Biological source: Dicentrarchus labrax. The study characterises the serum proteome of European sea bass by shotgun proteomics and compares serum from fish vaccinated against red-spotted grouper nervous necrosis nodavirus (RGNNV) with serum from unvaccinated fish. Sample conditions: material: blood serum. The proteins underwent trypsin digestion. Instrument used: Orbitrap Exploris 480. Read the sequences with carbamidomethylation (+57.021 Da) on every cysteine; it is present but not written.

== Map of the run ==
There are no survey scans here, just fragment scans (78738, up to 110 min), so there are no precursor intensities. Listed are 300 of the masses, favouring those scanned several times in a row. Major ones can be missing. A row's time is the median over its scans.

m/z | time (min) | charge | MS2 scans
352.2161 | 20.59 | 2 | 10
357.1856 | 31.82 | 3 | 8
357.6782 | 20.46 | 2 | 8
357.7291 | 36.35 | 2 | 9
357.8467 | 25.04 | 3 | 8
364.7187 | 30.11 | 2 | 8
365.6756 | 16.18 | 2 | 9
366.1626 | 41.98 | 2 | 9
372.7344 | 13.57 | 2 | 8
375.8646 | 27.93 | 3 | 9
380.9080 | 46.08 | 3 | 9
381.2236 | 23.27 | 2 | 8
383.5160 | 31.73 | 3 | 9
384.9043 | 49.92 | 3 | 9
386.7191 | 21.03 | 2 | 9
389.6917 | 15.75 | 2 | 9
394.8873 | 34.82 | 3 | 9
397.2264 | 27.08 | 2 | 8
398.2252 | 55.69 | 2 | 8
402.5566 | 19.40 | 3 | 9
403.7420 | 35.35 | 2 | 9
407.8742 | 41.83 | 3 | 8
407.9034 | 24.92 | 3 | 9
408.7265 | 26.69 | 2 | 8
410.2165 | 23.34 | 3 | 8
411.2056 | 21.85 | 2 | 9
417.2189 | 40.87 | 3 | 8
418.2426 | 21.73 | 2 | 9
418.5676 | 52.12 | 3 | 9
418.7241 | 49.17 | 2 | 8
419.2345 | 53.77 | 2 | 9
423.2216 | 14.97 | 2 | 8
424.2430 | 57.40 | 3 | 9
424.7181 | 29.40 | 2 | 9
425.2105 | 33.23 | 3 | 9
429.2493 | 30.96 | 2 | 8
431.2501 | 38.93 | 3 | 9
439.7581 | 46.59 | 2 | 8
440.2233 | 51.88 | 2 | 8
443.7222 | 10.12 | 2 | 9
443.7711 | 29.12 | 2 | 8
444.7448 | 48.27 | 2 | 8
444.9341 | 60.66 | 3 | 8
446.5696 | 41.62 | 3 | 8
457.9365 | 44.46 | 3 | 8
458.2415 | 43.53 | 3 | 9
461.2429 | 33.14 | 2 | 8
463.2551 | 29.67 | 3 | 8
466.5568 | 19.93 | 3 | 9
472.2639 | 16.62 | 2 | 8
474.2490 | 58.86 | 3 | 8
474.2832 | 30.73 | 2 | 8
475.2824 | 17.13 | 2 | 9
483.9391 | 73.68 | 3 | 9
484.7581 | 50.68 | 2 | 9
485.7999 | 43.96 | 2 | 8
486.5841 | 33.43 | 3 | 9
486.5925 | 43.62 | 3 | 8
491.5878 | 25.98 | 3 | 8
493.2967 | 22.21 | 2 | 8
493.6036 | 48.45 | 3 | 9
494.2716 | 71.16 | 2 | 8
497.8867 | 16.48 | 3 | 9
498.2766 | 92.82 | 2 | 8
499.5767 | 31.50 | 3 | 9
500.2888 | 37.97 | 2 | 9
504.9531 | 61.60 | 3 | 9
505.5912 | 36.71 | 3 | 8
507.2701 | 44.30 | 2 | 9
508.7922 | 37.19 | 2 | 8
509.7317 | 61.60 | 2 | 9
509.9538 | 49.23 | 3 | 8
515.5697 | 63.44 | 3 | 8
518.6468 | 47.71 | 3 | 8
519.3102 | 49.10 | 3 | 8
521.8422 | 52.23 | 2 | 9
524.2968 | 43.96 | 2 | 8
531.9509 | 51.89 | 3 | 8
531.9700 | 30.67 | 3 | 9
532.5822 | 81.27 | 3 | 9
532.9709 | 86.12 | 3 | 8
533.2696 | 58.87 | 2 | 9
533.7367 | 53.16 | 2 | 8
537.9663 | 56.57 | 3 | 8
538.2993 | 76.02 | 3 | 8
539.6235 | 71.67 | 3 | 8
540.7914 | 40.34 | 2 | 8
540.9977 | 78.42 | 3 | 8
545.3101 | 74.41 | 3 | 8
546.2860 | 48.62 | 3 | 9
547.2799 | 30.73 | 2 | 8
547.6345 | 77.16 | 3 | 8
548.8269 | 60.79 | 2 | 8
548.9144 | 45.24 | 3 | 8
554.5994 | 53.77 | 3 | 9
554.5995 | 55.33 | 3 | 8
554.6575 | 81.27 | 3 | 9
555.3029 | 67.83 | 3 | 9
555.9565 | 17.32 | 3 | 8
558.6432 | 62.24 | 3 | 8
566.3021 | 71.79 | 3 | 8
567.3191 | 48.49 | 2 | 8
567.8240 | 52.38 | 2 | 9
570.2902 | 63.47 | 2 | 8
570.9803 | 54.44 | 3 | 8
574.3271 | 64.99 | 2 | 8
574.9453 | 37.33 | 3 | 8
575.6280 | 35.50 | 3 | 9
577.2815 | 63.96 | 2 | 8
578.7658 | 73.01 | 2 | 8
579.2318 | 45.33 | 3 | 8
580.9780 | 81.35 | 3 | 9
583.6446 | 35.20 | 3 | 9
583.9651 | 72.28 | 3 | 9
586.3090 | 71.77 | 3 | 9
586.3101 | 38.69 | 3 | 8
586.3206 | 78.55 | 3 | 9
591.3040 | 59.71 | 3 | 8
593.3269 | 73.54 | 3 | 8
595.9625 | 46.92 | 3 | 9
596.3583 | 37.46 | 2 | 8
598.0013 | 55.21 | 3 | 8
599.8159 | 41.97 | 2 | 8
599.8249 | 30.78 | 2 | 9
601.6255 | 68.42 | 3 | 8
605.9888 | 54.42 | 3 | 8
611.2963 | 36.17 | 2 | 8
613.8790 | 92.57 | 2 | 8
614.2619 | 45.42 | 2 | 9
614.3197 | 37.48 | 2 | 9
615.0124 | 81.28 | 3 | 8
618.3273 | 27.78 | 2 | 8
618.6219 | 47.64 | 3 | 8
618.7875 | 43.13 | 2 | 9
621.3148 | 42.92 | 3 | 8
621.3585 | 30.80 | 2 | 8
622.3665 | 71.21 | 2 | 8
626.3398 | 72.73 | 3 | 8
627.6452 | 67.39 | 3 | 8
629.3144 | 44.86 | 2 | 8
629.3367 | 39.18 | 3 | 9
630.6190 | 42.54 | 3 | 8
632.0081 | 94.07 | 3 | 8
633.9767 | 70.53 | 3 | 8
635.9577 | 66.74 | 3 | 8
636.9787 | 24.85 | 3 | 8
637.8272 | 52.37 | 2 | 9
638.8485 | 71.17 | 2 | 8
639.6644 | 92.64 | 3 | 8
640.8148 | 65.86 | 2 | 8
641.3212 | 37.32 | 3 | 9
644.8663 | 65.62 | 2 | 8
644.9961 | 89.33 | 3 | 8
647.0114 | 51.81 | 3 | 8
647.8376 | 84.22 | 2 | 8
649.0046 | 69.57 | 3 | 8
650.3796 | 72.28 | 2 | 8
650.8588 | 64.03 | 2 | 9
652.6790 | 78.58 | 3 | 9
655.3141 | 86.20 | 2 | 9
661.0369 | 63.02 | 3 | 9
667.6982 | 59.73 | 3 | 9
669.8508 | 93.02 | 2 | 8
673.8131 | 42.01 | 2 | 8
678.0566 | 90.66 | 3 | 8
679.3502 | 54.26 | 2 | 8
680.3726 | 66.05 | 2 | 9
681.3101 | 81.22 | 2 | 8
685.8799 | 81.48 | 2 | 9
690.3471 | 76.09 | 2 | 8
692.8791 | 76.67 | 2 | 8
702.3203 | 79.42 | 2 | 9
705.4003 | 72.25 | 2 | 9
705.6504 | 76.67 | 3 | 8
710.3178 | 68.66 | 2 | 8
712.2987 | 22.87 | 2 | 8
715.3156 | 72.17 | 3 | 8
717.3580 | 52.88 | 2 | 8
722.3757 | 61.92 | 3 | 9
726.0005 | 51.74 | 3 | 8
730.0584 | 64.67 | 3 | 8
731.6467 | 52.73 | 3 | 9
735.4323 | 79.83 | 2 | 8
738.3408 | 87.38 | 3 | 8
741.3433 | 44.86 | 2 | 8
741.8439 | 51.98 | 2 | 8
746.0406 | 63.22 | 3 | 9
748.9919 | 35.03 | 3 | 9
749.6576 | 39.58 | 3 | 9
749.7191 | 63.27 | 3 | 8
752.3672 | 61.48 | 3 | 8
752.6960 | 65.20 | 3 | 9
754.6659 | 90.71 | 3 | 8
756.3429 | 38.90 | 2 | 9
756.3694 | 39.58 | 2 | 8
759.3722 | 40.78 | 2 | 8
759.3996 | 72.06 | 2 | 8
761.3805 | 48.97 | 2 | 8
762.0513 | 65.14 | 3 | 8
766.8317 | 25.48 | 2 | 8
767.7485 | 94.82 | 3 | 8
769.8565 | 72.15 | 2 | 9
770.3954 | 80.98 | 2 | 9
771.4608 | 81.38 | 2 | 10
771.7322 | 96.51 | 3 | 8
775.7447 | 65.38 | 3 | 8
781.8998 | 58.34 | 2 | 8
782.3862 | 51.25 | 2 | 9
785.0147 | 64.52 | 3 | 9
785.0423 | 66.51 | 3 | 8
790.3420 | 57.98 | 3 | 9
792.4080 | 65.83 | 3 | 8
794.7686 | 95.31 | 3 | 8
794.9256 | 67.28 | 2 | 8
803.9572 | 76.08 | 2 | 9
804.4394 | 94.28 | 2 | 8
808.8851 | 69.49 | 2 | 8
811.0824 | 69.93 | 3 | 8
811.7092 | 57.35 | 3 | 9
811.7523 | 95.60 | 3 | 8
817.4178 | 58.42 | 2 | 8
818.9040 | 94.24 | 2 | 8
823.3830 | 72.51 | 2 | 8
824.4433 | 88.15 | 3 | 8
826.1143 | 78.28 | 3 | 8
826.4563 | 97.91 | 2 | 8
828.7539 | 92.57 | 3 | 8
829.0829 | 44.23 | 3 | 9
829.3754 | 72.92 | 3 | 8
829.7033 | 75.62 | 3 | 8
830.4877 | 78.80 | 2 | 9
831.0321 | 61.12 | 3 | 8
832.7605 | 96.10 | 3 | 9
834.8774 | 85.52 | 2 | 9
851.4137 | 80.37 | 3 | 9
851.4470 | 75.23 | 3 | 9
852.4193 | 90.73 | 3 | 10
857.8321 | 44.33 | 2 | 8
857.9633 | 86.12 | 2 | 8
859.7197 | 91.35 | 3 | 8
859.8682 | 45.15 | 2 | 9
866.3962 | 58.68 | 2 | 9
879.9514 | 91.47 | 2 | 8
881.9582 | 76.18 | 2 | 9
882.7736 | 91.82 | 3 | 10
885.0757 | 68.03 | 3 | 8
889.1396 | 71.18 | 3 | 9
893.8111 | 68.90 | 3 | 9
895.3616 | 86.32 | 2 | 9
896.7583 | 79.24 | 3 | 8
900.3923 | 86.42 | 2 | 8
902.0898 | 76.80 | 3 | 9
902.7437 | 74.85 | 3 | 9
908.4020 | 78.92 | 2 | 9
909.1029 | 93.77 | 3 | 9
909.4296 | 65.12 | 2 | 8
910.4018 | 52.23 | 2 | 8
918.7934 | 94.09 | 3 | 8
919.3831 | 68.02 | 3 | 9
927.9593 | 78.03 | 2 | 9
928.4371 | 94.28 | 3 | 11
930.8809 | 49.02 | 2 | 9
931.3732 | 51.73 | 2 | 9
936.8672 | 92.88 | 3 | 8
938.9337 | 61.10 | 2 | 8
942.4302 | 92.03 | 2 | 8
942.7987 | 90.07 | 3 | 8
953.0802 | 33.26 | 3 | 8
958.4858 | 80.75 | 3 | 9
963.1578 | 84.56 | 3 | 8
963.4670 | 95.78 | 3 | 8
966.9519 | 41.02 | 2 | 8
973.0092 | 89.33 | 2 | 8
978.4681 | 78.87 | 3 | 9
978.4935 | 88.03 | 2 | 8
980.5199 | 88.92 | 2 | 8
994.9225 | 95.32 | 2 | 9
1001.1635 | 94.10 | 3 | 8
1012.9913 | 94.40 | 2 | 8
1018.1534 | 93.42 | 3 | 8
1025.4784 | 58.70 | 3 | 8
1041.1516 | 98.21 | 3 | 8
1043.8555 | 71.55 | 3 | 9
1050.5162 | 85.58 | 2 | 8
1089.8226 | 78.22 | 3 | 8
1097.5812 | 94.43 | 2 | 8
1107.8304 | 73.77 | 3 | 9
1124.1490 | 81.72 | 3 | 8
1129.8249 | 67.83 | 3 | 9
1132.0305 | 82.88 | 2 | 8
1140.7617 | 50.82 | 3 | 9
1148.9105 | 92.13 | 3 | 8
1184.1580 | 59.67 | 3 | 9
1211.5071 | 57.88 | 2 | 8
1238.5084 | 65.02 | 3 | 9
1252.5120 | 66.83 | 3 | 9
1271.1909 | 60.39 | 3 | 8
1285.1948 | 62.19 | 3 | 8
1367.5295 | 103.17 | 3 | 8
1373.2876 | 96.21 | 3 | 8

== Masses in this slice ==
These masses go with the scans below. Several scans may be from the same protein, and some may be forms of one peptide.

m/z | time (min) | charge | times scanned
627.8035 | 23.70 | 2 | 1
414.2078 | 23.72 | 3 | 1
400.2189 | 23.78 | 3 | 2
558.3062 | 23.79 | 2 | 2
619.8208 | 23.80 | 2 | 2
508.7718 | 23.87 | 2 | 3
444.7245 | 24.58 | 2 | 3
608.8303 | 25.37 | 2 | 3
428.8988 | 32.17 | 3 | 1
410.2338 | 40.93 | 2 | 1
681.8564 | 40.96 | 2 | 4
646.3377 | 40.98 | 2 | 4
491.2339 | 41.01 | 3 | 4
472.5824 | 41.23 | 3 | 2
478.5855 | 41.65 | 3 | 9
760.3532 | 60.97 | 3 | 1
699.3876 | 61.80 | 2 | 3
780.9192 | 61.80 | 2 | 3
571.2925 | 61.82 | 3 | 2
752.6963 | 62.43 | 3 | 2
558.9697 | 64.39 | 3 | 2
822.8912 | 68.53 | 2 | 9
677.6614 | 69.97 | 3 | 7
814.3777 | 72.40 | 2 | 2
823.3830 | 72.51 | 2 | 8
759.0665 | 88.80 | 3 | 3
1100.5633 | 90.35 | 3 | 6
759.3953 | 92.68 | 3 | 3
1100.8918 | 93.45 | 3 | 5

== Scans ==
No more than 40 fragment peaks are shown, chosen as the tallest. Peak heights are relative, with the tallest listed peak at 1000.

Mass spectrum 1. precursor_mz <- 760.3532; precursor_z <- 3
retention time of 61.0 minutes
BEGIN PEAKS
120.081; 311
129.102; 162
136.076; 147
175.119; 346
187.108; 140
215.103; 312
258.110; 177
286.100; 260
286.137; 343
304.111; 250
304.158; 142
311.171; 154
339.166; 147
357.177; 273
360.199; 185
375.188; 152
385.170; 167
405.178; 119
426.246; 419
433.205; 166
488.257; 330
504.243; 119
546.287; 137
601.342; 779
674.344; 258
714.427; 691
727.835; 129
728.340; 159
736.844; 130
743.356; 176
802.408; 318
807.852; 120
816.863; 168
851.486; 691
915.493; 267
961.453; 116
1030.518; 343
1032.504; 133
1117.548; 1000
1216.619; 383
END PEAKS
Assigned peaks:
y1 175.119
y3 360.199
y4 488.257
y5 601.342
y6 714.427
y7 851.486
y7++ 426.246
b2 215.103
b3 286.137
b4 357.177
b5 504.243
b4-H2O 339.166
a2 187.108
internal DAA 258.110
internal DAAF 405.178
Imm-F 120.081
ID: VDAAFVCPDDNTVHIIQGQR + an aluminium ion in place of three protons (+23.958 Da) (site open)
How sure: probable, 90%

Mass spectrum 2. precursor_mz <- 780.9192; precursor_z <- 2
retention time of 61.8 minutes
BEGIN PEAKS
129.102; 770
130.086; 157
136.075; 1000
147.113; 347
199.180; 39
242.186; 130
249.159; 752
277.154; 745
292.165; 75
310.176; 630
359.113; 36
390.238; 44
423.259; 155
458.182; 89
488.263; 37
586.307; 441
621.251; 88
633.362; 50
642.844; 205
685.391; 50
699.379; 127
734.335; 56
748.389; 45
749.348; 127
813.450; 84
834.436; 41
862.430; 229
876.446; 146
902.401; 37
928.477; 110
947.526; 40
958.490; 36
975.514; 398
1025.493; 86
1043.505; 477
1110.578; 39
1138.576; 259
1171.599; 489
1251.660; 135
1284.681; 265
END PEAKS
Assigned peaks:
y1 147.113
y2 310.176
y3 423.259
y5 685.391
y6 813.450
y7 928.477
y8 1043.505
y9 1171.599
y9++ 586.307
y10 1284.681
y10++ 642.844
b2 277.154
b3 390.238
b5 633.362
b6 748.389
b7 876.446
b8 975.514
b8++ 488.263
b9 1138.576
b10 1251.660
y1-H2O 129.102
y1-NH3 130.086
y2-H2O 292.165
y8-H2O 1025.493
b8-NH3 958.490
a2 249.159
a9 1110.578
internal IK 242.186
Imm-Y 136.075
ID: YLIKDDQVYIYK
How sure: confident, 99%

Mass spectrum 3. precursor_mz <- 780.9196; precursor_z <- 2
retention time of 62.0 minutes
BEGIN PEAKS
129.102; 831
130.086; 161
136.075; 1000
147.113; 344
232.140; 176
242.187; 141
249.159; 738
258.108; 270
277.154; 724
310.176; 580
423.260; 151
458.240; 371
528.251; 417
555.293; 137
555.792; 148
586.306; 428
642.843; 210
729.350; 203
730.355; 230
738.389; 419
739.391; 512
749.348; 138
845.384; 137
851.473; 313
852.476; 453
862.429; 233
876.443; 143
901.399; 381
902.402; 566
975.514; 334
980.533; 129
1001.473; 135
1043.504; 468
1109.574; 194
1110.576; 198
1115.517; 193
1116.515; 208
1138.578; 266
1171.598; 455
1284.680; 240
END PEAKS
The same precursor as scan 2 and at about the same time. Shared peaks include that scan's y1, y2, y3, y8, y9, y9++, y10 and y10++.
Assigned peaks:
y1 147.113
y2 310.176
y3 423.260
y8 1043.504
y9 1171.598
y9++ 586.306
y10 1284.680
y10++ 642.843
b2 277.154
b7 876.443
b8 975.514
b9 1138.578
y1-H2O 129.102
y1-NH3 130.086
a2 249.159
a9 1110.576
internal IK 242.187
Imm-Y 136.075
ID: YLIKDDQVYIYK
How sure: confident, 99%

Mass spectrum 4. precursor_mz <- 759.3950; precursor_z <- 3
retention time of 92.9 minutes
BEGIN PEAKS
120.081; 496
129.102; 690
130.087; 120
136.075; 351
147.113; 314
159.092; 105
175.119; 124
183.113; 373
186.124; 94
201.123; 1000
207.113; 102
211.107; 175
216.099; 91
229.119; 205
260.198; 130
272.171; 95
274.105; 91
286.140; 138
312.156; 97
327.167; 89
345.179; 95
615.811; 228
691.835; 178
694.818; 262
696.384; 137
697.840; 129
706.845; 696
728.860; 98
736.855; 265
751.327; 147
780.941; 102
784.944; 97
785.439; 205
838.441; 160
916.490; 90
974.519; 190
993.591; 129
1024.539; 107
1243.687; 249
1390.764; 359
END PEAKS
Assigned peaks:
y1 147.113
y2 260.198
y8 993.591
y10 1243.687
y11 1390.764
y13++ 780.941
y14++ 838.441
y16++ 916.490
y18++ 1024.539
b2 229.119
y1-H2O 129.102
y1-NH3 130.087
b2-H2O 211.107
b3-H2O 312.156
a2 201.123
internal TN[Deamidated]G 274.105
internal VDA 286.140
internal TDK-H2O 327.167
internal TDK 345.179
Imm-F 120.081
Imm-Y 136.075
ID: EVTN[Deamidated]GVDAVFSYTDKIYLIK
How sure: probable, 90%

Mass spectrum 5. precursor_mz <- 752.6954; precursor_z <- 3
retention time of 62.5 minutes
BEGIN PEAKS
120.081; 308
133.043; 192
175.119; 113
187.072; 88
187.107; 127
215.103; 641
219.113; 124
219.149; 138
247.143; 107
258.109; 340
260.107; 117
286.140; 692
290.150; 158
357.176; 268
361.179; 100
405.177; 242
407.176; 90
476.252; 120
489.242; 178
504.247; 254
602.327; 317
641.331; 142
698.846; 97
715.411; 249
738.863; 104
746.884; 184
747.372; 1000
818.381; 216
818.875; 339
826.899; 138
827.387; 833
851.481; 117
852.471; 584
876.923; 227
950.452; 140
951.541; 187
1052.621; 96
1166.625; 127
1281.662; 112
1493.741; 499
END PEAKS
Relative to scan 1, the neutral mass is about 22.97 Da lighter. The peaks in common include scan 1's b2, b3, b4, b5 and y1.
Assigned peaks:
y1 175.119
y3 361.179
y4 489.242
y5 602.327
y6 715.411
y7 852.471
y8 951.541
y10 1166.625
y11 1281.662
y11++ 641.331
y12++ 698.846
y13 1493.741
y13++ 747.372
y14++ 827.387
y15++ 876.923
y16++ 950.452
b2 215.103
b3 286.140
b4 357.176
b5 504.247
y13-NH3++ 738.863
y14-H2O++ 818.381
b15-H2O++ 818.875
a2 187.107
a5 476.252
internal DA 187.072
internal AF 219.113
internal FV-CO 219.149
internal FV 247.143
internal DAA 258.109
internal VC 260.107
internal AAF 290.150
internal DAAF 405.177
internal FVC 407.176
Imm-F 120.081
Imm-C(cam) 133.043
ID: VDAAFVCPDDNTVHIIQGQ[Deamidated]R
How sure: probable, 90%
Alternatives: VDAAFVCPDDNTVHIIQ[Deamidated]GQR (unlikely, 5%)

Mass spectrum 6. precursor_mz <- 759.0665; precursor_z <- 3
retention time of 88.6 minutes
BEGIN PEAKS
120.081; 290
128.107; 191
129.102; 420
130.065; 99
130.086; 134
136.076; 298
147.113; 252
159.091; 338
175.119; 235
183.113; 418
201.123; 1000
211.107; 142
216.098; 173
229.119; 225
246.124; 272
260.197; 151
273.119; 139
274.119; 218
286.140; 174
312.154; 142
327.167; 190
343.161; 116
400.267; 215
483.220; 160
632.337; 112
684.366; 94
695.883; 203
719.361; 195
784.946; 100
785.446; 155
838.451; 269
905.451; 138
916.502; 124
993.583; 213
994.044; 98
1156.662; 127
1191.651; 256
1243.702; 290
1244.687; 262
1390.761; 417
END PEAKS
Against scan 4, this peptide measures about 0.99 Da lighter. Shared peaks include scan 4's b2, y1, y2, y10, y11, y14++ and y16++.
Assigned peaks:
y1 147.113
y2 260.197
y9 1156.662
y10 1243.702
y11 1390.761
y11++ 695.883
y14++ 838.451
y16++ 916.502
b2 229.119
y1-H2O 129.102
y1-NH3 130.086
b2-H2O 211.107
b3-H2O 312.154
b5-H2O 483.220
a2 201.123
internal TN 216.098
internal TNG 273.119
internal VDA 286.140
internal GVDA 343.161
Imm-F 120.081
Imm-Y 136.076
ID: EVTNGVDAVFSYTDKIYLIK
How sure: probable, 90%

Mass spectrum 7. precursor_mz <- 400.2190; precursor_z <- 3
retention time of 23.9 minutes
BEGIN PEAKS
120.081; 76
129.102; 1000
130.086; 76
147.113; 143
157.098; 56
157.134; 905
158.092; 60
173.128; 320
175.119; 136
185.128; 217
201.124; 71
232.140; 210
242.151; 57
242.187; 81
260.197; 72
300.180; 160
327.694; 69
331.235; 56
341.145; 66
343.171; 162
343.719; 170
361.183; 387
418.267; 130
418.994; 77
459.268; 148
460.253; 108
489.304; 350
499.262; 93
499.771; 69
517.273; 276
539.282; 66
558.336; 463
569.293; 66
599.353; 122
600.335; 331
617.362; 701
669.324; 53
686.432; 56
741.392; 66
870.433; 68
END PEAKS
Assigned peaks:
y1 175.119
y2 232.140
y3 361.183
y4 460.253
y5 517.273
y7 741.392
y8 870.433
y9++ 499.771
b2 201.124
b5 569.293
y1-NH3 158.092
y3-H2O 343.171
y5-H2O 499.262
a2 173.128
ID: TVKEE[Dehydrated]LGVEGR
How sure: likely, 65%
Alternatives: TVKE[Dehydrated]ELGVEGR (unlikely, 25%)

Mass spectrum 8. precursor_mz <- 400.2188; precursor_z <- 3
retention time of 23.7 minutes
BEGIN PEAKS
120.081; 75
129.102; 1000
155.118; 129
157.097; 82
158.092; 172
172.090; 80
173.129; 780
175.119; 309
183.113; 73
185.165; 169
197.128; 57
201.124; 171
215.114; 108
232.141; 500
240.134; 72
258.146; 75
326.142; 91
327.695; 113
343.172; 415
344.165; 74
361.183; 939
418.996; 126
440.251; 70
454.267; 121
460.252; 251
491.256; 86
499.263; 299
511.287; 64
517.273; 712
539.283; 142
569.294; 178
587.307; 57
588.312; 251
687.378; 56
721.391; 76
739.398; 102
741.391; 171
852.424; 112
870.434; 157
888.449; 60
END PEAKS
Assigned peaks:
y1 175.119
y2 232.141
y3 361.183
y4 460.252
y5 517.273
y7 741.391
y8 870.434
b2 201.124
b5 569.294
b7 739.398
y1-NH3 158.092
y2-NH3 215.114
y3-H2O 343.172
y3-H2O++ 172.090
y5-H2O 499.263
y8-H2O 852.424
y9-NH3++ 491.256
b2-H2O 183.113
b4-H2O 440.251
b7-H2O 721.391
a2 173.129
internal GV-CO 129.102
internal GV 157.097
internal KE-H2O 240.134
internal KE 258.146
ID: TVKEE[Dehydrated]LGVEGR
How sure: likely, 65%
Alternatives: TVKE[Dehydrated]ELGVEGR (unlikely, 15%)

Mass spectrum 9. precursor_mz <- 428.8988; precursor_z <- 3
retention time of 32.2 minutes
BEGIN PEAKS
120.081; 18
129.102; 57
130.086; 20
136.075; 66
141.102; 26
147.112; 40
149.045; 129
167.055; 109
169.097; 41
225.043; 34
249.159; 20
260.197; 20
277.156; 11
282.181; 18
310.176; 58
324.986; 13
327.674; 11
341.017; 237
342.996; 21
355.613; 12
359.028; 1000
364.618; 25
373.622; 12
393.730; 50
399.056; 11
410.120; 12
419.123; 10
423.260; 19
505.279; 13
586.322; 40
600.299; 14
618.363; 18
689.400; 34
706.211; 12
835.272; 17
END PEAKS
Against scan 2, this peptide measures about 276.15 Da lighter. The peaks in common include scan 2's y1, y2 and y3. Moved by the same mass: scan 2's b7 to 600.299 (b5 here).
Assigned peaks:
y1 147.112
y2 310.176
y3 423.260
y4 586.322
b5 600.299
y1-H2O 129.102
y1-NH3 130.086
Imm-Y 136.075
ID: IKDDQVYIYK
How sure: probable, 90%

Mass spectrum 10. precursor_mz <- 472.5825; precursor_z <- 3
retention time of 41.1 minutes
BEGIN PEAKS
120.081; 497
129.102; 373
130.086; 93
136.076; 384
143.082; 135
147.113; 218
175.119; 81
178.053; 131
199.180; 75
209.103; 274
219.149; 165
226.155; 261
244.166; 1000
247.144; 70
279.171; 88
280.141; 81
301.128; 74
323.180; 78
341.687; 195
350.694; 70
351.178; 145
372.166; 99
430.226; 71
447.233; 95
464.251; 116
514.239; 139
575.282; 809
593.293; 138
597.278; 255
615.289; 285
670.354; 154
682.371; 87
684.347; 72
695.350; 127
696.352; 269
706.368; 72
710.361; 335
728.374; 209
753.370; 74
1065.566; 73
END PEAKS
Assigned peaks: no ion series assigned
ID: unidentified

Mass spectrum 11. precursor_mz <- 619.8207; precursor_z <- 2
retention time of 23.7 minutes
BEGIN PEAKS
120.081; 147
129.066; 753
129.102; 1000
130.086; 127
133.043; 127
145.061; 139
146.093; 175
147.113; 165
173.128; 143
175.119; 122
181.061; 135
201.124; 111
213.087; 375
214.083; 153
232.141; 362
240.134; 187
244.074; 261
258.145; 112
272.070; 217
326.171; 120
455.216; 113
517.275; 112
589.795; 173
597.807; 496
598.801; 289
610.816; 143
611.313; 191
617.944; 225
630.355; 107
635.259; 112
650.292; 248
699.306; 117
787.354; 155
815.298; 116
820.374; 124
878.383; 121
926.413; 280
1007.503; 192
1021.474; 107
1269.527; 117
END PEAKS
Assigned peaks:
y1 175.119
y2 232.141
y5 517.275
y6 630.355
b2 201.124
b9 1007.503
a2 173.128
parent-H2O++ 610.816
parent-NH3++ 611.313
ID: TVKEELGVEGR + a sodium ion in place of a proton (+21.982 Da) (site open)
How sure: likely, 70%

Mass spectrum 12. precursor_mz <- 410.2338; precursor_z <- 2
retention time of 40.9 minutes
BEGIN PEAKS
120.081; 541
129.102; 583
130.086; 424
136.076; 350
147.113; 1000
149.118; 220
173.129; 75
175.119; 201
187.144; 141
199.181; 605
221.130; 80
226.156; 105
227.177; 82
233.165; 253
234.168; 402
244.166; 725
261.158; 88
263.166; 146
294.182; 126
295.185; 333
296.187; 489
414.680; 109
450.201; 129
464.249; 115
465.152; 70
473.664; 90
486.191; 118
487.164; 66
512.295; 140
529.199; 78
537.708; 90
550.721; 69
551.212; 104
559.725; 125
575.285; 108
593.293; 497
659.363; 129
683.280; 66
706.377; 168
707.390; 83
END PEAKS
Assigned peaks:
y1 147.113
y2 244.166
y4 464.249
y5 593.293
y6 706.377
b2 227.177
y1-H2O 129.102
y1-NH3 130.086
y2-H2O 226.156
y5-H2O 575.285
a2 199.181
Imm-Y 136.076
ID: LIEGYPK
How sure: confident, 99%

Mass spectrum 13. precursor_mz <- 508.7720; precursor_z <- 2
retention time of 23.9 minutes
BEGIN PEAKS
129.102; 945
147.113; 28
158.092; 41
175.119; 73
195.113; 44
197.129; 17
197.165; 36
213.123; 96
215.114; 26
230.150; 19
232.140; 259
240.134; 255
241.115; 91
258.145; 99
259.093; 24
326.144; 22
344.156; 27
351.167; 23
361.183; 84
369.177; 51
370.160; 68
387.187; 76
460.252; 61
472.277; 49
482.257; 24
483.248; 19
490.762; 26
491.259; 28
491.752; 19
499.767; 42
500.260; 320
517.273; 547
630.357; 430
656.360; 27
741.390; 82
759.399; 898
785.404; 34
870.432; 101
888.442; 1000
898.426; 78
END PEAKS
Assigned peaks:
y1 175.119
y2 232.140
y3 361.183
y4 460.252
y5 517.273
y6 630.357
y7 759.399
y8 888.442
b2 258.145
b3 387.187
b6 656.360
b7 785.404
y1-NH3 158.092
y2-NH3 215.114
y3-NH3 344.156
y7-H2O 741.390
y8-H2O 870.432
b2-H2O 240.134
b2-NH3 241.115
b3-H2O 369.177
b3-NH3 370.160
b4-H2O 482.257
b4-NH3 483.248
a2 230.150
parent-H2O++ 499.767
parent-NH3++ 500.260
internal EE 259.093
ID: KEELGVEGR
How sure: confident, 99%

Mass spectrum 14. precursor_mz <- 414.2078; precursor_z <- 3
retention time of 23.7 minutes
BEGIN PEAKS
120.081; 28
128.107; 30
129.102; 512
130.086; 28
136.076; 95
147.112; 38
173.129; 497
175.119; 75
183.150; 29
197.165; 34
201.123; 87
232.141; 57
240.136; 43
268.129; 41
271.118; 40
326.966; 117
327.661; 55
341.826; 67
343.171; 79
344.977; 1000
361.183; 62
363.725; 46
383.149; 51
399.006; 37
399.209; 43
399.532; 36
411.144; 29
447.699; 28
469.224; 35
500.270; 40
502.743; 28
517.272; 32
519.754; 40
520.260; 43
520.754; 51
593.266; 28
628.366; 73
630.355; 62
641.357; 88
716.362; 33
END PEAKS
Assigned peaks: no ion series assigned
ID: no confident match

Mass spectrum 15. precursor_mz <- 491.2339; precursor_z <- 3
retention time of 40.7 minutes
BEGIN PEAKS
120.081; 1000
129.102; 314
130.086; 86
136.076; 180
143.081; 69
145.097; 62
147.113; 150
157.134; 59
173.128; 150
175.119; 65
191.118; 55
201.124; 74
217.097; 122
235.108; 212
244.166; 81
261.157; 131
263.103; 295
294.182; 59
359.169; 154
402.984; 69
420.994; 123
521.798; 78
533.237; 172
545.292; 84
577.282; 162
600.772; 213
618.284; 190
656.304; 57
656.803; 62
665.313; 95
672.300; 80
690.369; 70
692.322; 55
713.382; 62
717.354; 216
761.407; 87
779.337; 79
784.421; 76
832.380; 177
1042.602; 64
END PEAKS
Assigned peaks:
y1 147.113
y2 244.166
y11++ 665.313
b2 143.081
b10++ 533.237
y1-H2O 129.102
y1-NH3 130.086
y11-H2O++ 656.304
y11-NH3++ 656.803
y12-NH3++ 692.322
Imm-Y 136.076
ID: AAAHYTLIEGYPK with a calcium ion in place of two protons (+37.947 Da) (unlocalised)
How sure: possible, 40%

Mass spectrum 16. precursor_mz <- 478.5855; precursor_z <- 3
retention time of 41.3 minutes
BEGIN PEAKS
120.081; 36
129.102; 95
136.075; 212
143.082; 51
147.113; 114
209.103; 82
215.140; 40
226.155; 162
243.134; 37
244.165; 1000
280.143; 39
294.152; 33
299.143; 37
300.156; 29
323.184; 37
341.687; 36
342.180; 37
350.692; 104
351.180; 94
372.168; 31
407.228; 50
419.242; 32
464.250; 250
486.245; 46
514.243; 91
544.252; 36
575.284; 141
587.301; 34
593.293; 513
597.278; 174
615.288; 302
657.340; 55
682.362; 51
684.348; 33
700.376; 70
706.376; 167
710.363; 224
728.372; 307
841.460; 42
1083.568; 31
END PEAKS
Compared with scan 12, this peptide measures about 614.28 Da heavier. The peaks in common include scan 12's y1, y2, y4, y5 and y6. Shifted by that mass: scan 12's b2 to 841.460 (b8 here).
Assigned peaks:
y1 147.113
y2 244.165
y3 407.228
y4 464.250
y5 593.293
y6 706.376
y9 1083.568
b2 143.082
b4 351.180
b5 514.243
b6 615.288
b7 728.372
b8 841.460
y1-H2O 129.102
y2-H2O 226.155
y5-H2O 575.284
b6-H2O 597.278
b6-H2O++ 299.143
b7-H2O 710.363
a4 323.184
a5 486.245
a7 700.376
internal AH 209.103
internal TL 215.140
internal IE 243.134
internal AAH 280.143
internal IEG 300.156
internal AHY 372.168
Imm-Y 136.075
ID: AAAHYTLIEGYPK
How sure: confident, 99%

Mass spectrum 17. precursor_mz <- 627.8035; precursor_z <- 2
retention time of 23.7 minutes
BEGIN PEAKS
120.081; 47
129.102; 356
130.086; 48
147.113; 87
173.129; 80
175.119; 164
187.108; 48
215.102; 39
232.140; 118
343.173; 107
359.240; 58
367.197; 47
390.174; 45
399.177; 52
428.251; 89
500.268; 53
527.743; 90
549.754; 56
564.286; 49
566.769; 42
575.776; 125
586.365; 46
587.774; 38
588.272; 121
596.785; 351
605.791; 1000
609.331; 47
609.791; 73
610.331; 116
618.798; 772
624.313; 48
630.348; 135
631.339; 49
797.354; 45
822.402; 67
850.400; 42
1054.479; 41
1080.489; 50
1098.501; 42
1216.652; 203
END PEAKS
Compared with scan 13, the neutral mass is about 238.06 Da heavier. Shared peaks include that scan's y1, y2 and y6.
Assigned peaks:
y1 175.119
y2 232.140
y6 630.348
y7 797.354
y7++ 399.177
y9 1054.479
y9++ 527.743
b10 1080.489
y3-H2O 343.173
y7-H2O++ 390.174
a2 173.129
parent-H2O++ 618.798
ID: TVKEELGVEGR and a calcium ion in place of two protons (+37.947 Da), position not fixed by the fragments
How sure: probable, 90%

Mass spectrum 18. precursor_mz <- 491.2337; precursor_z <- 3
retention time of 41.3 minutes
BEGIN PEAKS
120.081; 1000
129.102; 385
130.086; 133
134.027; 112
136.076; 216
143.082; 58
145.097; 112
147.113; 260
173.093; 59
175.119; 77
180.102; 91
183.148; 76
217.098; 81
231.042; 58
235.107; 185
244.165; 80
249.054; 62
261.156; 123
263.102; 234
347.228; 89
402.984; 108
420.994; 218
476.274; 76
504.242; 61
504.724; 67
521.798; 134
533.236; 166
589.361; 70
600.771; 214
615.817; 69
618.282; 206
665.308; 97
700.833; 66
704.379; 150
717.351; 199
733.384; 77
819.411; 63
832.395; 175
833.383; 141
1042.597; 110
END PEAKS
Relative to scan 16, the neutral mass is about 37.94 Da heavier. Recurring here: scan 16's b2, y1 and y2.
Assigned peaks:
y1 147.113
y2 244.165
y11++ 665.308
y12++ 700.833
b2 143.082
b9++ 504.724
b10++ 533.236
y1-H2O 129.102
y1-NH3 130.086
Imm-Y 136.076
ID: AAAHYTLIEGYPK plus a calcium ion in place of two protons (+37.947 Da), site not determined
How sure: probable, 90%

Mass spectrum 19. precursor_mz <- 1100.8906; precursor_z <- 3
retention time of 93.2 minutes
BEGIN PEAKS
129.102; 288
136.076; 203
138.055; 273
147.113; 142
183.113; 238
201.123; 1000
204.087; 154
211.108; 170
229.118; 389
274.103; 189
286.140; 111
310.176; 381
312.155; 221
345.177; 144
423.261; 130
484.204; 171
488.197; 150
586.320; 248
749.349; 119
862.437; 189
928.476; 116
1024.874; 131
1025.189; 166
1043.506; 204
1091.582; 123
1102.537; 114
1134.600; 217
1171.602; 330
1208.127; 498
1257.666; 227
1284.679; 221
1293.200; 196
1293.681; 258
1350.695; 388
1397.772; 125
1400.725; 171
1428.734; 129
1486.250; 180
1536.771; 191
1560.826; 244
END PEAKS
Compared with scan 4, this peptide measures about 1024.49 Da heavier. Recurring here: that scan's b2 and y1. Moved by the same mass, divided by the ion's charge: scan 4's y2 to 1284.679 (y10 here), y13++ to 1293.200 (y21++ here), y14++ to 1350.695 (y22++ here), y16++ to 1428.734 (y24++ here), y18++ to 1536.771 (y26++ here).
Assigned peaks:
y1 147.113
y2 310.176
y3 423.261
y4 586.320
y7 928.476
y8 1043.506
y9 1171.602
y10 1284.679
y11 1397.772
y12 1560.826
y18++ 1134.600
y19++ 1208.127
y20++ 1257.666
y21++ 1293.200
y22++ 1350.695
y24++ 1428.734
y25++ 1486.250
y26++ 1536.771
b2 229.118
y1-H2O 129.102
b2-H2O 211.108
b3-H2O 312.155
b5-H2O 484.204
a2 201.123
internal TN[Deamidated]G 274.103
internal VDA 286.140
internal TDK 345.177
Imm-Y 136.076
ID: EVTN[Deamidated]GVDAVFSYTDKIYLIKDDQVYIYK
How sure: confident, 98%

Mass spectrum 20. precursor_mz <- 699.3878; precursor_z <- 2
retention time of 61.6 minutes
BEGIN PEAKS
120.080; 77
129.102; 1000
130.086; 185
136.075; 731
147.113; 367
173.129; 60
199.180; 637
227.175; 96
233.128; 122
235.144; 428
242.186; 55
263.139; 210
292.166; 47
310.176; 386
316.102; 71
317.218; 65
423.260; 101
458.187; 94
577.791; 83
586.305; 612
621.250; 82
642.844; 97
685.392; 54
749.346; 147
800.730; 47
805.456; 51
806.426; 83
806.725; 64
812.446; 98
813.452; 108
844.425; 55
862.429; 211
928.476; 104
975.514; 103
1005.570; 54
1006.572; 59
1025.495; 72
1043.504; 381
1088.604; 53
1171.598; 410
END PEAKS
Compared with scan 9, this peptide measures about 113.09 Da heavier. Recurring here: that scan's y1, y2 and y3.
Assigned peaks:
y1 147.113
y2 310.176
y3 423.260
y5 685.392
y6 813.452
y7 928.476
y8 1043.504
y9 1171.598
y9++ 586.305
y10++ 642.844
b2 227.175
b7 812.446
b8 975.514
b9 1088.604
y1-H2O 129.102
y1-NH3 130.086
y2-H2O 292.166
y8-H2O 1025.495
y9-NH3++ 577.791
a2 199.180
internal VY-CO 235.144
internal IK 242.186
internal VY 263.139
internal DDQV 458.187
Imm-Y 136.075
ID: LIKDDQVYIYK
How sure: confident, 99%

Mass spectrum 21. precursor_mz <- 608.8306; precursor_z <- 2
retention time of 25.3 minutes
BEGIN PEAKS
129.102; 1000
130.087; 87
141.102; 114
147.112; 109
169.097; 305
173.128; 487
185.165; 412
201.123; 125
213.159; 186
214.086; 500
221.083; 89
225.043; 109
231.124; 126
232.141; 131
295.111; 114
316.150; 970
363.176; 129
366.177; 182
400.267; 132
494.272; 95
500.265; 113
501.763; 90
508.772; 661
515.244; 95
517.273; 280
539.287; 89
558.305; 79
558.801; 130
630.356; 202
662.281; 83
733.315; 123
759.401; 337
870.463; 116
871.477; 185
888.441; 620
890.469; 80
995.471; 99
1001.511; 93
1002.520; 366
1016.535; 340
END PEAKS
Relative to scan 17, this peptide measures about 37.95 Da lighter. Shared peaks include scan 17's y2 and y6. Shifted by that mass, divided by the ion's charge: scan 17's y7 to 759.401, y9 to 1016.535, y9++ to 508.772.
Assigned peaks:
y2 232.141
y5 517.273
y6 630.356
y7 759.401
y8 888.441
y9 1016.535
y9++ 508.772
y10++ 558.305
b2 201.123
a2 173.128
ID: TVKEELGVEGR
How sure: confident, 99%

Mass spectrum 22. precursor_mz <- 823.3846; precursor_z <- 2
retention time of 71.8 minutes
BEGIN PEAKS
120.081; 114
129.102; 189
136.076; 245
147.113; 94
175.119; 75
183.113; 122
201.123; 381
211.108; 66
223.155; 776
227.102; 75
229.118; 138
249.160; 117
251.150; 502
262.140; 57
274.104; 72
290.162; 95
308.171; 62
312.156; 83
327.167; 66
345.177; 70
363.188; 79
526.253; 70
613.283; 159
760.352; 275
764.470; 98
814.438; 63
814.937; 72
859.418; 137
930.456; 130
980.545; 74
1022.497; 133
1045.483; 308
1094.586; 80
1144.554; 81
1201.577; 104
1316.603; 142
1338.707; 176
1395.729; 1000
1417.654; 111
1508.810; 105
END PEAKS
Compared with scan 4, this peptide measures about 630.41 Da lighter. Recurring here: scan 4's b2 and y1. Shifted by that mass: that scan's y8 to 363.188 (y3 here), y10 to 613.283 (y5 here), y11 to 760.352 (y6 here).
Assigned peaks:
y1 147.113
y2 262.140
y3 363.188
y4 526.253
y5 613.283
y6 760.352
y7 859.418
y8 930.456
y9 1045.483
y10 1144.554
y11 1201.577
y12 1316.603
y13 1417.654
b2 229.118
y1-H2O 129.102
y3-H2O 345.177
b2-H2O 211.108
b3-H2O 312.156
a2 201.123
internal TN[Deamidated]G 274.104
Imm-F 120.081
Imm-Y 136.076
ID: EVTN[Deamidated]GVDAVFSYTDK
How sure: confident, 99%

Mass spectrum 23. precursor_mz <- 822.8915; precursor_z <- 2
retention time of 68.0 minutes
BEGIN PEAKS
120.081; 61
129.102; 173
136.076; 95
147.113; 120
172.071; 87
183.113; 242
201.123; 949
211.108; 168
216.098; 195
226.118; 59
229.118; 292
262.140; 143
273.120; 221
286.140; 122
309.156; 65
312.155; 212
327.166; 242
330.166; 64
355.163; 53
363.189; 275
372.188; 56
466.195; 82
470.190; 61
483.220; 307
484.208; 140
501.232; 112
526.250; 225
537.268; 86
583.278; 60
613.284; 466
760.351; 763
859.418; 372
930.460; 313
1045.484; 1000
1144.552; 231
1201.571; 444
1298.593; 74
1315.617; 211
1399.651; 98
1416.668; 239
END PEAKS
Against scan 22, this peptide measures about 0.99 Da lighter. The peaks in common include scan 22's y4, y5, y6, y7, y8, y9, y10 and y11. Moved by the same mass: that scan's y12 to 1315.617, y13 to 1416.668.
Assigned peaks:
y1 147.113
y2 262.140
y3 363.189
y4 526.250
y5 613.284
y6 760.351
y7 859.418
y8 930.460
y9 1045.484
y10 1144.552
y11 1201.571
y12 1315.617
y13 1416.668
b2 229.118
b3 330.166
b5 501.232
y1-H2O 129.102
y12-NH3 1298.593
y13-NH3 1399.651
b2-H2O 211.108
b3-H2O 312.155
b5-H2O 483.220
b5-NH3 484.208
b6-NH3 583.278
a2 201.123
internal NG 172.071
internal TN 216.098
internal TNG 273.120
internal VDA 286.140
internal VTNG 372.188
Imm-F 120.081
Imm-Y 136.076
ID: EVTNGVDAVFSYTDK
How sure: confident, 99%

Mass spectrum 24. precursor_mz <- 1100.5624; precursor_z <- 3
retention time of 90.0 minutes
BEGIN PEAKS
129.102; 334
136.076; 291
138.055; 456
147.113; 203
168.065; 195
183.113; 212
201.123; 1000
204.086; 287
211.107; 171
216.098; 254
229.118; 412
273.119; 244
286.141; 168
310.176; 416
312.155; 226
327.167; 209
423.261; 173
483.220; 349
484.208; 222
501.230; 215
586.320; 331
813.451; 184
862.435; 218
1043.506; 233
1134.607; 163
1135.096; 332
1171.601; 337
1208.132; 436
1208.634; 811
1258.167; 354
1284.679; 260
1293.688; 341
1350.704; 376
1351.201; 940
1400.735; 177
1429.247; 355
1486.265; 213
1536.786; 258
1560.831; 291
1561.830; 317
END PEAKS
Relative to scan 19, this peptide measures about 0.98 Da lighter. Shared peaks include that scan's y3, y4, y8, y9, y10, y12, y19++ and y22++.
Assigned peaks:
y1 147.113
y2 310.176
y3 423.261
y4 586.320
y6 813.451
y8 1043.506
y9 1171.601
y10 1284.679
y12 1560.831
y19++ 1208.132
y22++ 1350.704
b2 229.118
b5 501.230
y1-H2O 129.102
b2-H2O 211.107
b3-H2O 312.155
b5-H2O 483.220
b5-NH3 484.208
a2 201.123
internal TN 216.098
internal TNG 273.119
internal VDA 286.141
Imm-Y 136.076
y19++ isotope 1208.634
y22++ isotope 1351.201
y12 isotope 1561.830
ID: EVTNGVDAVFSYTDKIYLIKDDQVYIYK
How sure: confident, 99%

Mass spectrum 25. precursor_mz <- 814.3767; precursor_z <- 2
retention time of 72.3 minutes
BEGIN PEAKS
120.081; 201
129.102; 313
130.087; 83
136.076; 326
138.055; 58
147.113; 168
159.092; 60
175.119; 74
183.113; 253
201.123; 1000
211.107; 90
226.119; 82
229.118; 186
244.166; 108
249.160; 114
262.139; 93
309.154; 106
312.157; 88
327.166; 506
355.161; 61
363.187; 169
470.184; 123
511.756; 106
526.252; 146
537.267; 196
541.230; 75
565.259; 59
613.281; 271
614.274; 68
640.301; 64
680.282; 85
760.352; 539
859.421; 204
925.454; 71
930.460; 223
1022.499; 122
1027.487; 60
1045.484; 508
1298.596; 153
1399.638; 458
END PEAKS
Compared with scan 23, this peptide measures about 17.03 Da lighter. The peaks in common include that scan's y2, y3, y4, y5, y6, y7, y8 and y9. Shifted by that mass: scan 23's y12 to 1298.596, y13 to 1399.638.
Assigned peaks:
y1 147.113
y2 262.139
y3 363.187
y4 526.252
y5 613.281
y6 760.352
y7 859.421
y8 930.460
y9 1045.484
y12 1298.596
y13 1399.638
b2 229.118
y1-H2O 129.102
y1-NH3 130.087
b2-H2O 211.107
b3-H2O 312.157
b6-H2O 565.259
b7-H2O 680.282
a2 201.123
internal VTN[Ammonia-loss]G 355.161
Imm-F 120.081
Imm-Y 136.076
ID: EVTN[Ammonia-loss]GVDAVFSYTDK
How sure: likely, 70%

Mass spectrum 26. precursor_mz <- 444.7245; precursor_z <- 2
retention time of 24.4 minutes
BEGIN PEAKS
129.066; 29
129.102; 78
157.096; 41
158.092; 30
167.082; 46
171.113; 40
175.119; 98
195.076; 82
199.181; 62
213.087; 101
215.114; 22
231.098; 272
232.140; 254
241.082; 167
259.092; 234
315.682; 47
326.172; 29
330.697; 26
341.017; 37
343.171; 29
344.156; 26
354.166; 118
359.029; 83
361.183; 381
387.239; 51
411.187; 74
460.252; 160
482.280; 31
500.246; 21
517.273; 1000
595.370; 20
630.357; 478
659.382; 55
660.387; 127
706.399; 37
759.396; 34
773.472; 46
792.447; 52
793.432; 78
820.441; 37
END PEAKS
Against scan 13, the neutral mass is about 128.10 Da lighter. Shared peaks include that scan's y1, y2, y3, y4, y5, y6 and y7. Shifted by that mass: scan 13's b3 to 259.092 (b2 here).
Assigned peaks:
y1 175.119
y2 232.140
y3 361.183
y4 460.252
y5 517.273
y6 630.357
y6++ 315.682
y7 759.396
b2 259.092
y1-NH3 158.092
y2-NH3 215.114
y3-H2O 343.171
y3-NH3 344.156
y5-NH3 500.246
b2-H2O 241.082
b3-H2O 354.166
b4-H2O 411.187
a2 231.098
internal GV-CO 129.102
internal GV 157.096
internal LG 171.113
ID: EELGVEGR
How sure: confident, 99%

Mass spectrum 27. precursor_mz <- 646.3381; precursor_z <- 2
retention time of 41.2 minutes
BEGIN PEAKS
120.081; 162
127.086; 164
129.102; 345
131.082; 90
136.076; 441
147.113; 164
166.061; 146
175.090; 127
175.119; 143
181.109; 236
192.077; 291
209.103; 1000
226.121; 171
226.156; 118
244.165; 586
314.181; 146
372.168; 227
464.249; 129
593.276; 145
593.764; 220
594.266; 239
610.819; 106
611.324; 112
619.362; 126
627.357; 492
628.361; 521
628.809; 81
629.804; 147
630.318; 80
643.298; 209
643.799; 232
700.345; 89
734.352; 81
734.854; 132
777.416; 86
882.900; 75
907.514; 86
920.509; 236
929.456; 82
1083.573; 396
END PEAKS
Compared with scan 16, this peptide measures about 142.07 Da lighter. The peaks in common include that scan's y1, y2, y4 and y9. Shifted by that mass: scan 16's b4 to 209.103 (b2 here), b5 to 372.168 (b3 here).
Assigned peaks:
y1 147.113
y2 244.165
y4 464.249
y8 920.509
y9 1083.573
y10++ 610.819
b2 209.103
b3 372.168
y1-H2O 129.102
y2-H2O 226.156
a2 181.109
Imm-Y 136.076
y10++ isotope 611.324
ID: AHYTLIEGYPK
How sure: confident, 99%

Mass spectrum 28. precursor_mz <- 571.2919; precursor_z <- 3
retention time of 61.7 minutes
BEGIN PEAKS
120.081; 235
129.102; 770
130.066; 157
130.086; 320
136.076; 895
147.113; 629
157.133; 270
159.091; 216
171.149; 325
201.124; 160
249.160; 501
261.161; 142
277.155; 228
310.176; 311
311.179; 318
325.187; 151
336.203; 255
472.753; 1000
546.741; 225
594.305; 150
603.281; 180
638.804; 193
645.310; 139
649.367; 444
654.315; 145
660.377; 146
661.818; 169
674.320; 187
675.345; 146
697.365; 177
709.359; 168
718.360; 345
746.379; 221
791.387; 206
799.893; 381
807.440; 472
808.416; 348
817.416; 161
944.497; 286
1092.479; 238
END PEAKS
Compared with scan 3, this peptide measures about 151.03 Da heavier. Recurring here: that scan's y1 and y2. Shifted by that mass, divided by the ion's charge: that scan's y9++ to 661.818 (y10++ here), y10++ to 718.360 (y11++ here).
Assigned peaks:
y1 147.113
y2 310.176
y10++ 661.818
y11++ 718.360
y12++ 799.893
b2 277.155
b10++ 645.310
y1-H2O 129.102
y1-NH3 130.086
y11-H2O++ 709.359
a2 249.160
Imm-Y 136.076
ID: IYLIKDDQVYIYK and a calcium ion in place of two protons (+37.947 Da), position not fixed by the fragments
How sure: probable, 90%

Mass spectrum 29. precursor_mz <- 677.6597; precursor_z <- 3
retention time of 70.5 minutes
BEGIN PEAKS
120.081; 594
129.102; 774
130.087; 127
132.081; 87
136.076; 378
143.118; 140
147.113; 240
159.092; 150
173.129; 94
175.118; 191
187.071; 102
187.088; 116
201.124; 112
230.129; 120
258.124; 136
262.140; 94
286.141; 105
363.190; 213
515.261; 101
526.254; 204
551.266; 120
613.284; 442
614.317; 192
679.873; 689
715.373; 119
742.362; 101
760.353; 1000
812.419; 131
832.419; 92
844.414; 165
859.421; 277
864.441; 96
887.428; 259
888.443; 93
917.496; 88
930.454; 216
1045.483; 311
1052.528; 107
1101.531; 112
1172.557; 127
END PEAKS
Against scan 22, this peptide measures about 385.20 Da heavier. Shared peaks include scan 22's y2, y3, y4, y5, y6, y7, y8 and y9.
Assigned peaks:
y1 147.113
y2 262.140
y3 363.190
y4 526.254
y5 613.284
y6 760.353
y7 859.421
y8 930.454
y9 1045.483
b2 258.124
b4 515.261
b6 715.373
b8 887.428
b10 1101.531
b10++ 551.266
b11 1172.557
y1-H2O 129.102
y1-NH3 130.087
a2 230.129
internal VT-CO 173.129
internal DA 187.071
internal VT 201.124
internal VDA 286.141
Imm-F 120.081
Imm-Y 136.076
Imm-W 159.092
ID: AWKEVTN[Deamidated]GVDAVFSYTDK
How sure: probable, 95%

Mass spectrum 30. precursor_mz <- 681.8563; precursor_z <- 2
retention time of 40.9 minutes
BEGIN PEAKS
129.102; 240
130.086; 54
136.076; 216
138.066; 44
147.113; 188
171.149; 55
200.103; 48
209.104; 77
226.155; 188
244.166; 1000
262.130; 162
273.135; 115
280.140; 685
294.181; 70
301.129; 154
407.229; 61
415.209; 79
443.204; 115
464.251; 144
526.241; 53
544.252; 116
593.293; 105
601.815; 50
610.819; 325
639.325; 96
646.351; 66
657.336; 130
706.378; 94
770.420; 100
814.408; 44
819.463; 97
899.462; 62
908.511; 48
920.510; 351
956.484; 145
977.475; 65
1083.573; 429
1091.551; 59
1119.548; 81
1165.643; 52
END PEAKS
Relative to scan 27, this peptide measures about 71.04 Da heavier. Recurring here: scan 27's y1, y2, y4, y8, y9 and y10++. Shifted by that mass: that scan's b2 to 280.140 (b3 here), b3 to 443.204 (b4 here).
Assigned peaks:
y1 147.113
y2 244.166
y3 407.229
y4 464.251
y5 593.293
y6 706.378
y7 819.463
y8 920.510
y9 1083.573
y10++ 610.819
b3 280.140
b4 443.204
b5 544.252
b6 657.336
b7 770.420
b8 899.462
b9 956.484
b10 1119.548
y1-H2O 129.102
y1-NH3 130.086
y2-H2O 226.155
y10-H2O++ 601.815
b3-H2O 262.130
b5-H2O 526.241
b6-H2O 639.325
a4 415.209
a10 1091.551
internal AH 209.104
internal HY-CO 273.135
internal HY 301.129
Imm-Y 136.076
ID: AAHYTLIEGYPK
How sure: confident, 99%

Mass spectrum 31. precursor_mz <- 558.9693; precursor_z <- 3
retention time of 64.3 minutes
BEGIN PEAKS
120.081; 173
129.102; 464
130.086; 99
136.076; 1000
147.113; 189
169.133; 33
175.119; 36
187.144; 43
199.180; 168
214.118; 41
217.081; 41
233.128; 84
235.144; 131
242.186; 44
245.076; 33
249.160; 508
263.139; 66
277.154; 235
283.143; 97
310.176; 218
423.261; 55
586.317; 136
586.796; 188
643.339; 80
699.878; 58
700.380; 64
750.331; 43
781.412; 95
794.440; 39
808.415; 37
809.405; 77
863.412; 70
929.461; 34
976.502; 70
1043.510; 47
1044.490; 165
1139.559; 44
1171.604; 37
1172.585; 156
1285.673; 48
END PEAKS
Relative to scan 19, the neutral mass is about 1625.76 Da lighter. The peaks in common include that scan's y1, y2 and y3.
Assigned peaks:
y1 147.113
y2 310.176
y3 423.261
y7 929.461
y8 1044.490
y9 1172.585
y9++ 586.796
y10 1285.673
y10++ 643.339
y11++ 699.878
y12++ 781.412
b2 277.154
y1-H2O 129.102
y1-NH3 130.086
a2 249.160
internal DQ[Deamidated]-CO 217.081
internal VY-CO 235.144
internal IK 242.186
internal DQ[Deamidated] 245.076
internal VY 263.139
Imm-Y 136.076
y11++ isotope 700.380
ID: IYLIKDDQ[Deamidated]VYIYK
How sure: probable, 95%

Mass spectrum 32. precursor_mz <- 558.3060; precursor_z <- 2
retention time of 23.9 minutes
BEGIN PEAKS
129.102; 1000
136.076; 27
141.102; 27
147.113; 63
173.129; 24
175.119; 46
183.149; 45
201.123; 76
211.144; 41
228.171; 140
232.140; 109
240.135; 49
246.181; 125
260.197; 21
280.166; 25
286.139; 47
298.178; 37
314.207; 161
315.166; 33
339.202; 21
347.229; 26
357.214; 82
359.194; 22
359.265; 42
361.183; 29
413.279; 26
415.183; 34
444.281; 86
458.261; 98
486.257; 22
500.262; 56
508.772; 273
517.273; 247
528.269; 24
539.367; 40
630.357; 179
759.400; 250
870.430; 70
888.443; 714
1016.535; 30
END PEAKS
Against scan 13, the neutral mass is about 99.07 Da heavier. Shared peaks include scan 13's y1, y2, y3, y5, y6, y7 and y8. Shifted by that mass: that scan's b2 to 357.214 (b3 here), b3 to 486.257 (b4 here).
Assigned peaks:
y1 175.119
y2 232.140
y3 361.183
y5 517.273
y6 630.357
y7 759.400
y8 888.443
y9 1016.535
y9++ 508.772
b2 228.171
b3 357.214
b4 486.257
y8-H2O 870.430
y9-NH3++ 500.262
b2-NH3 211.144
b3-H2O 339.202
a4 458.261
internal GVE 286.139
ID: VKEELGVEGR
How sure: confident, 99%

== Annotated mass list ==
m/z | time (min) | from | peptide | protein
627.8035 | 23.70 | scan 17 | TVKEELGVEGR with a calcium ion in place of two protons (+37.947 Da); the site is not settled | hpxb
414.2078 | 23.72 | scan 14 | not assigned | -
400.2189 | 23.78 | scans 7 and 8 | TVKEE[Dehydrated]LGVEGR (uncertain) | hpxb, if the peptide is right
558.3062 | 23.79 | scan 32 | VKEELGVEGR | hpxb
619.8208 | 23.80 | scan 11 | TVKEELGVEGR + a sodium ion in place of a proton (+21.982 Da) (site open) (uncertain) | hpxb, if the peptide is right
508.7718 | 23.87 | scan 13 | KEELGVEGR | hpxb
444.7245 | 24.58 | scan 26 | EELGVEGR | hpxb
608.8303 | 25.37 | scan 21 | TVKEELGVEGR | hpxb
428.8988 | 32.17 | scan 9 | IKDDQVYIYK | hpxb
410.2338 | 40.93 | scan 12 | LIEGYPK | hpxb
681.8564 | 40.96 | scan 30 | AAHYTLIEGYPK | hpxb
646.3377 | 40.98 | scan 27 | AHYTLIEGYPK | hpxb
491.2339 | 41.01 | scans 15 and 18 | AAAHYTLIEGYPK + a calcium ion in place of two protons (+37.947 Da) (site open) | hpxb
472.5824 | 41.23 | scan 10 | not assigned | -
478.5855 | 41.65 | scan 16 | AAAHYTLIEGYPK | hpxb
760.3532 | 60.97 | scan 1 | VDAAFVCPDDNTVHIIQGQR, carrying an aluminium ion in place of three protons (+23.958 Da) at an undetermined site | hpxb
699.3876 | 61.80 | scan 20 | LIKDDQVYIYK | hpxb
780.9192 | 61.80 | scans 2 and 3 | YLIKDDQVYIYK | hpxb
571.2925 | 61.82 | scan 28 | IYLIKDDQVYIYK, carrying a calcium ion in place of two protons (+37.947 Da) at an undetermined site | hpxb
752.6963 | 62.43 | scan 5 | VDAAFVCPDDNTVHIIQGQ[Deamidated]R (site uncertain) | hpxb
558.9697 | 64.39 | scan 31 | IYLIKDDQ[Deamidated]VYIYK | hpxb
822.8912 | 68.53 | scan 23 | EVTNGVDAVFSYTDK | hpxb
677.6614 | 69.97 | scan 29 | AWKEVTN[Deamidated]GVDAVFSYTDK | hpxb
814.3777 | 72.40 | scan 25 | EVTN[Ammonia-loss]GVDAVFSYTDK (uncertain) | hpxb, if the peptide is right
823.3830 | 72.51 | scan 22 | EVTN[Deamidated]GVDAVFSYTDK | hpxb
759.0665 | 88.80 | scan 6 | EVTNGVDAVFSYTDKIYLIK | hpxb
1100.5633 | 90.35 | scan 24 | EVTNGVDAVFSYTDKIYLIKDDQVYIYK | hpxb
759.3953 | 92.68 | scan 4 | EVTN[Deamidated]GVDAVFSYTDKIYLIK | hpxb
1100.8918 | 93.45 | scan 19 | EVTN[Deamidated]GVDAVFSYTDKIYLIKDDQVYIYK | hpxb

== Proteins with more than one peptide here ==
- Scans 1, 2, 3, 4, 5, 6, 7, 9, 12, 13, 16, 17, 18, 19, 20, 21, 22, 23, 24, 26, 27, 28, 29, 30, 31 and 32: 17 peptides of Hemopexin (hpxb, A0A8C4HWD1). These scans cover residues 303-377 of its 449 residues. Scans 8, 11, 15 and 25 may belong here too.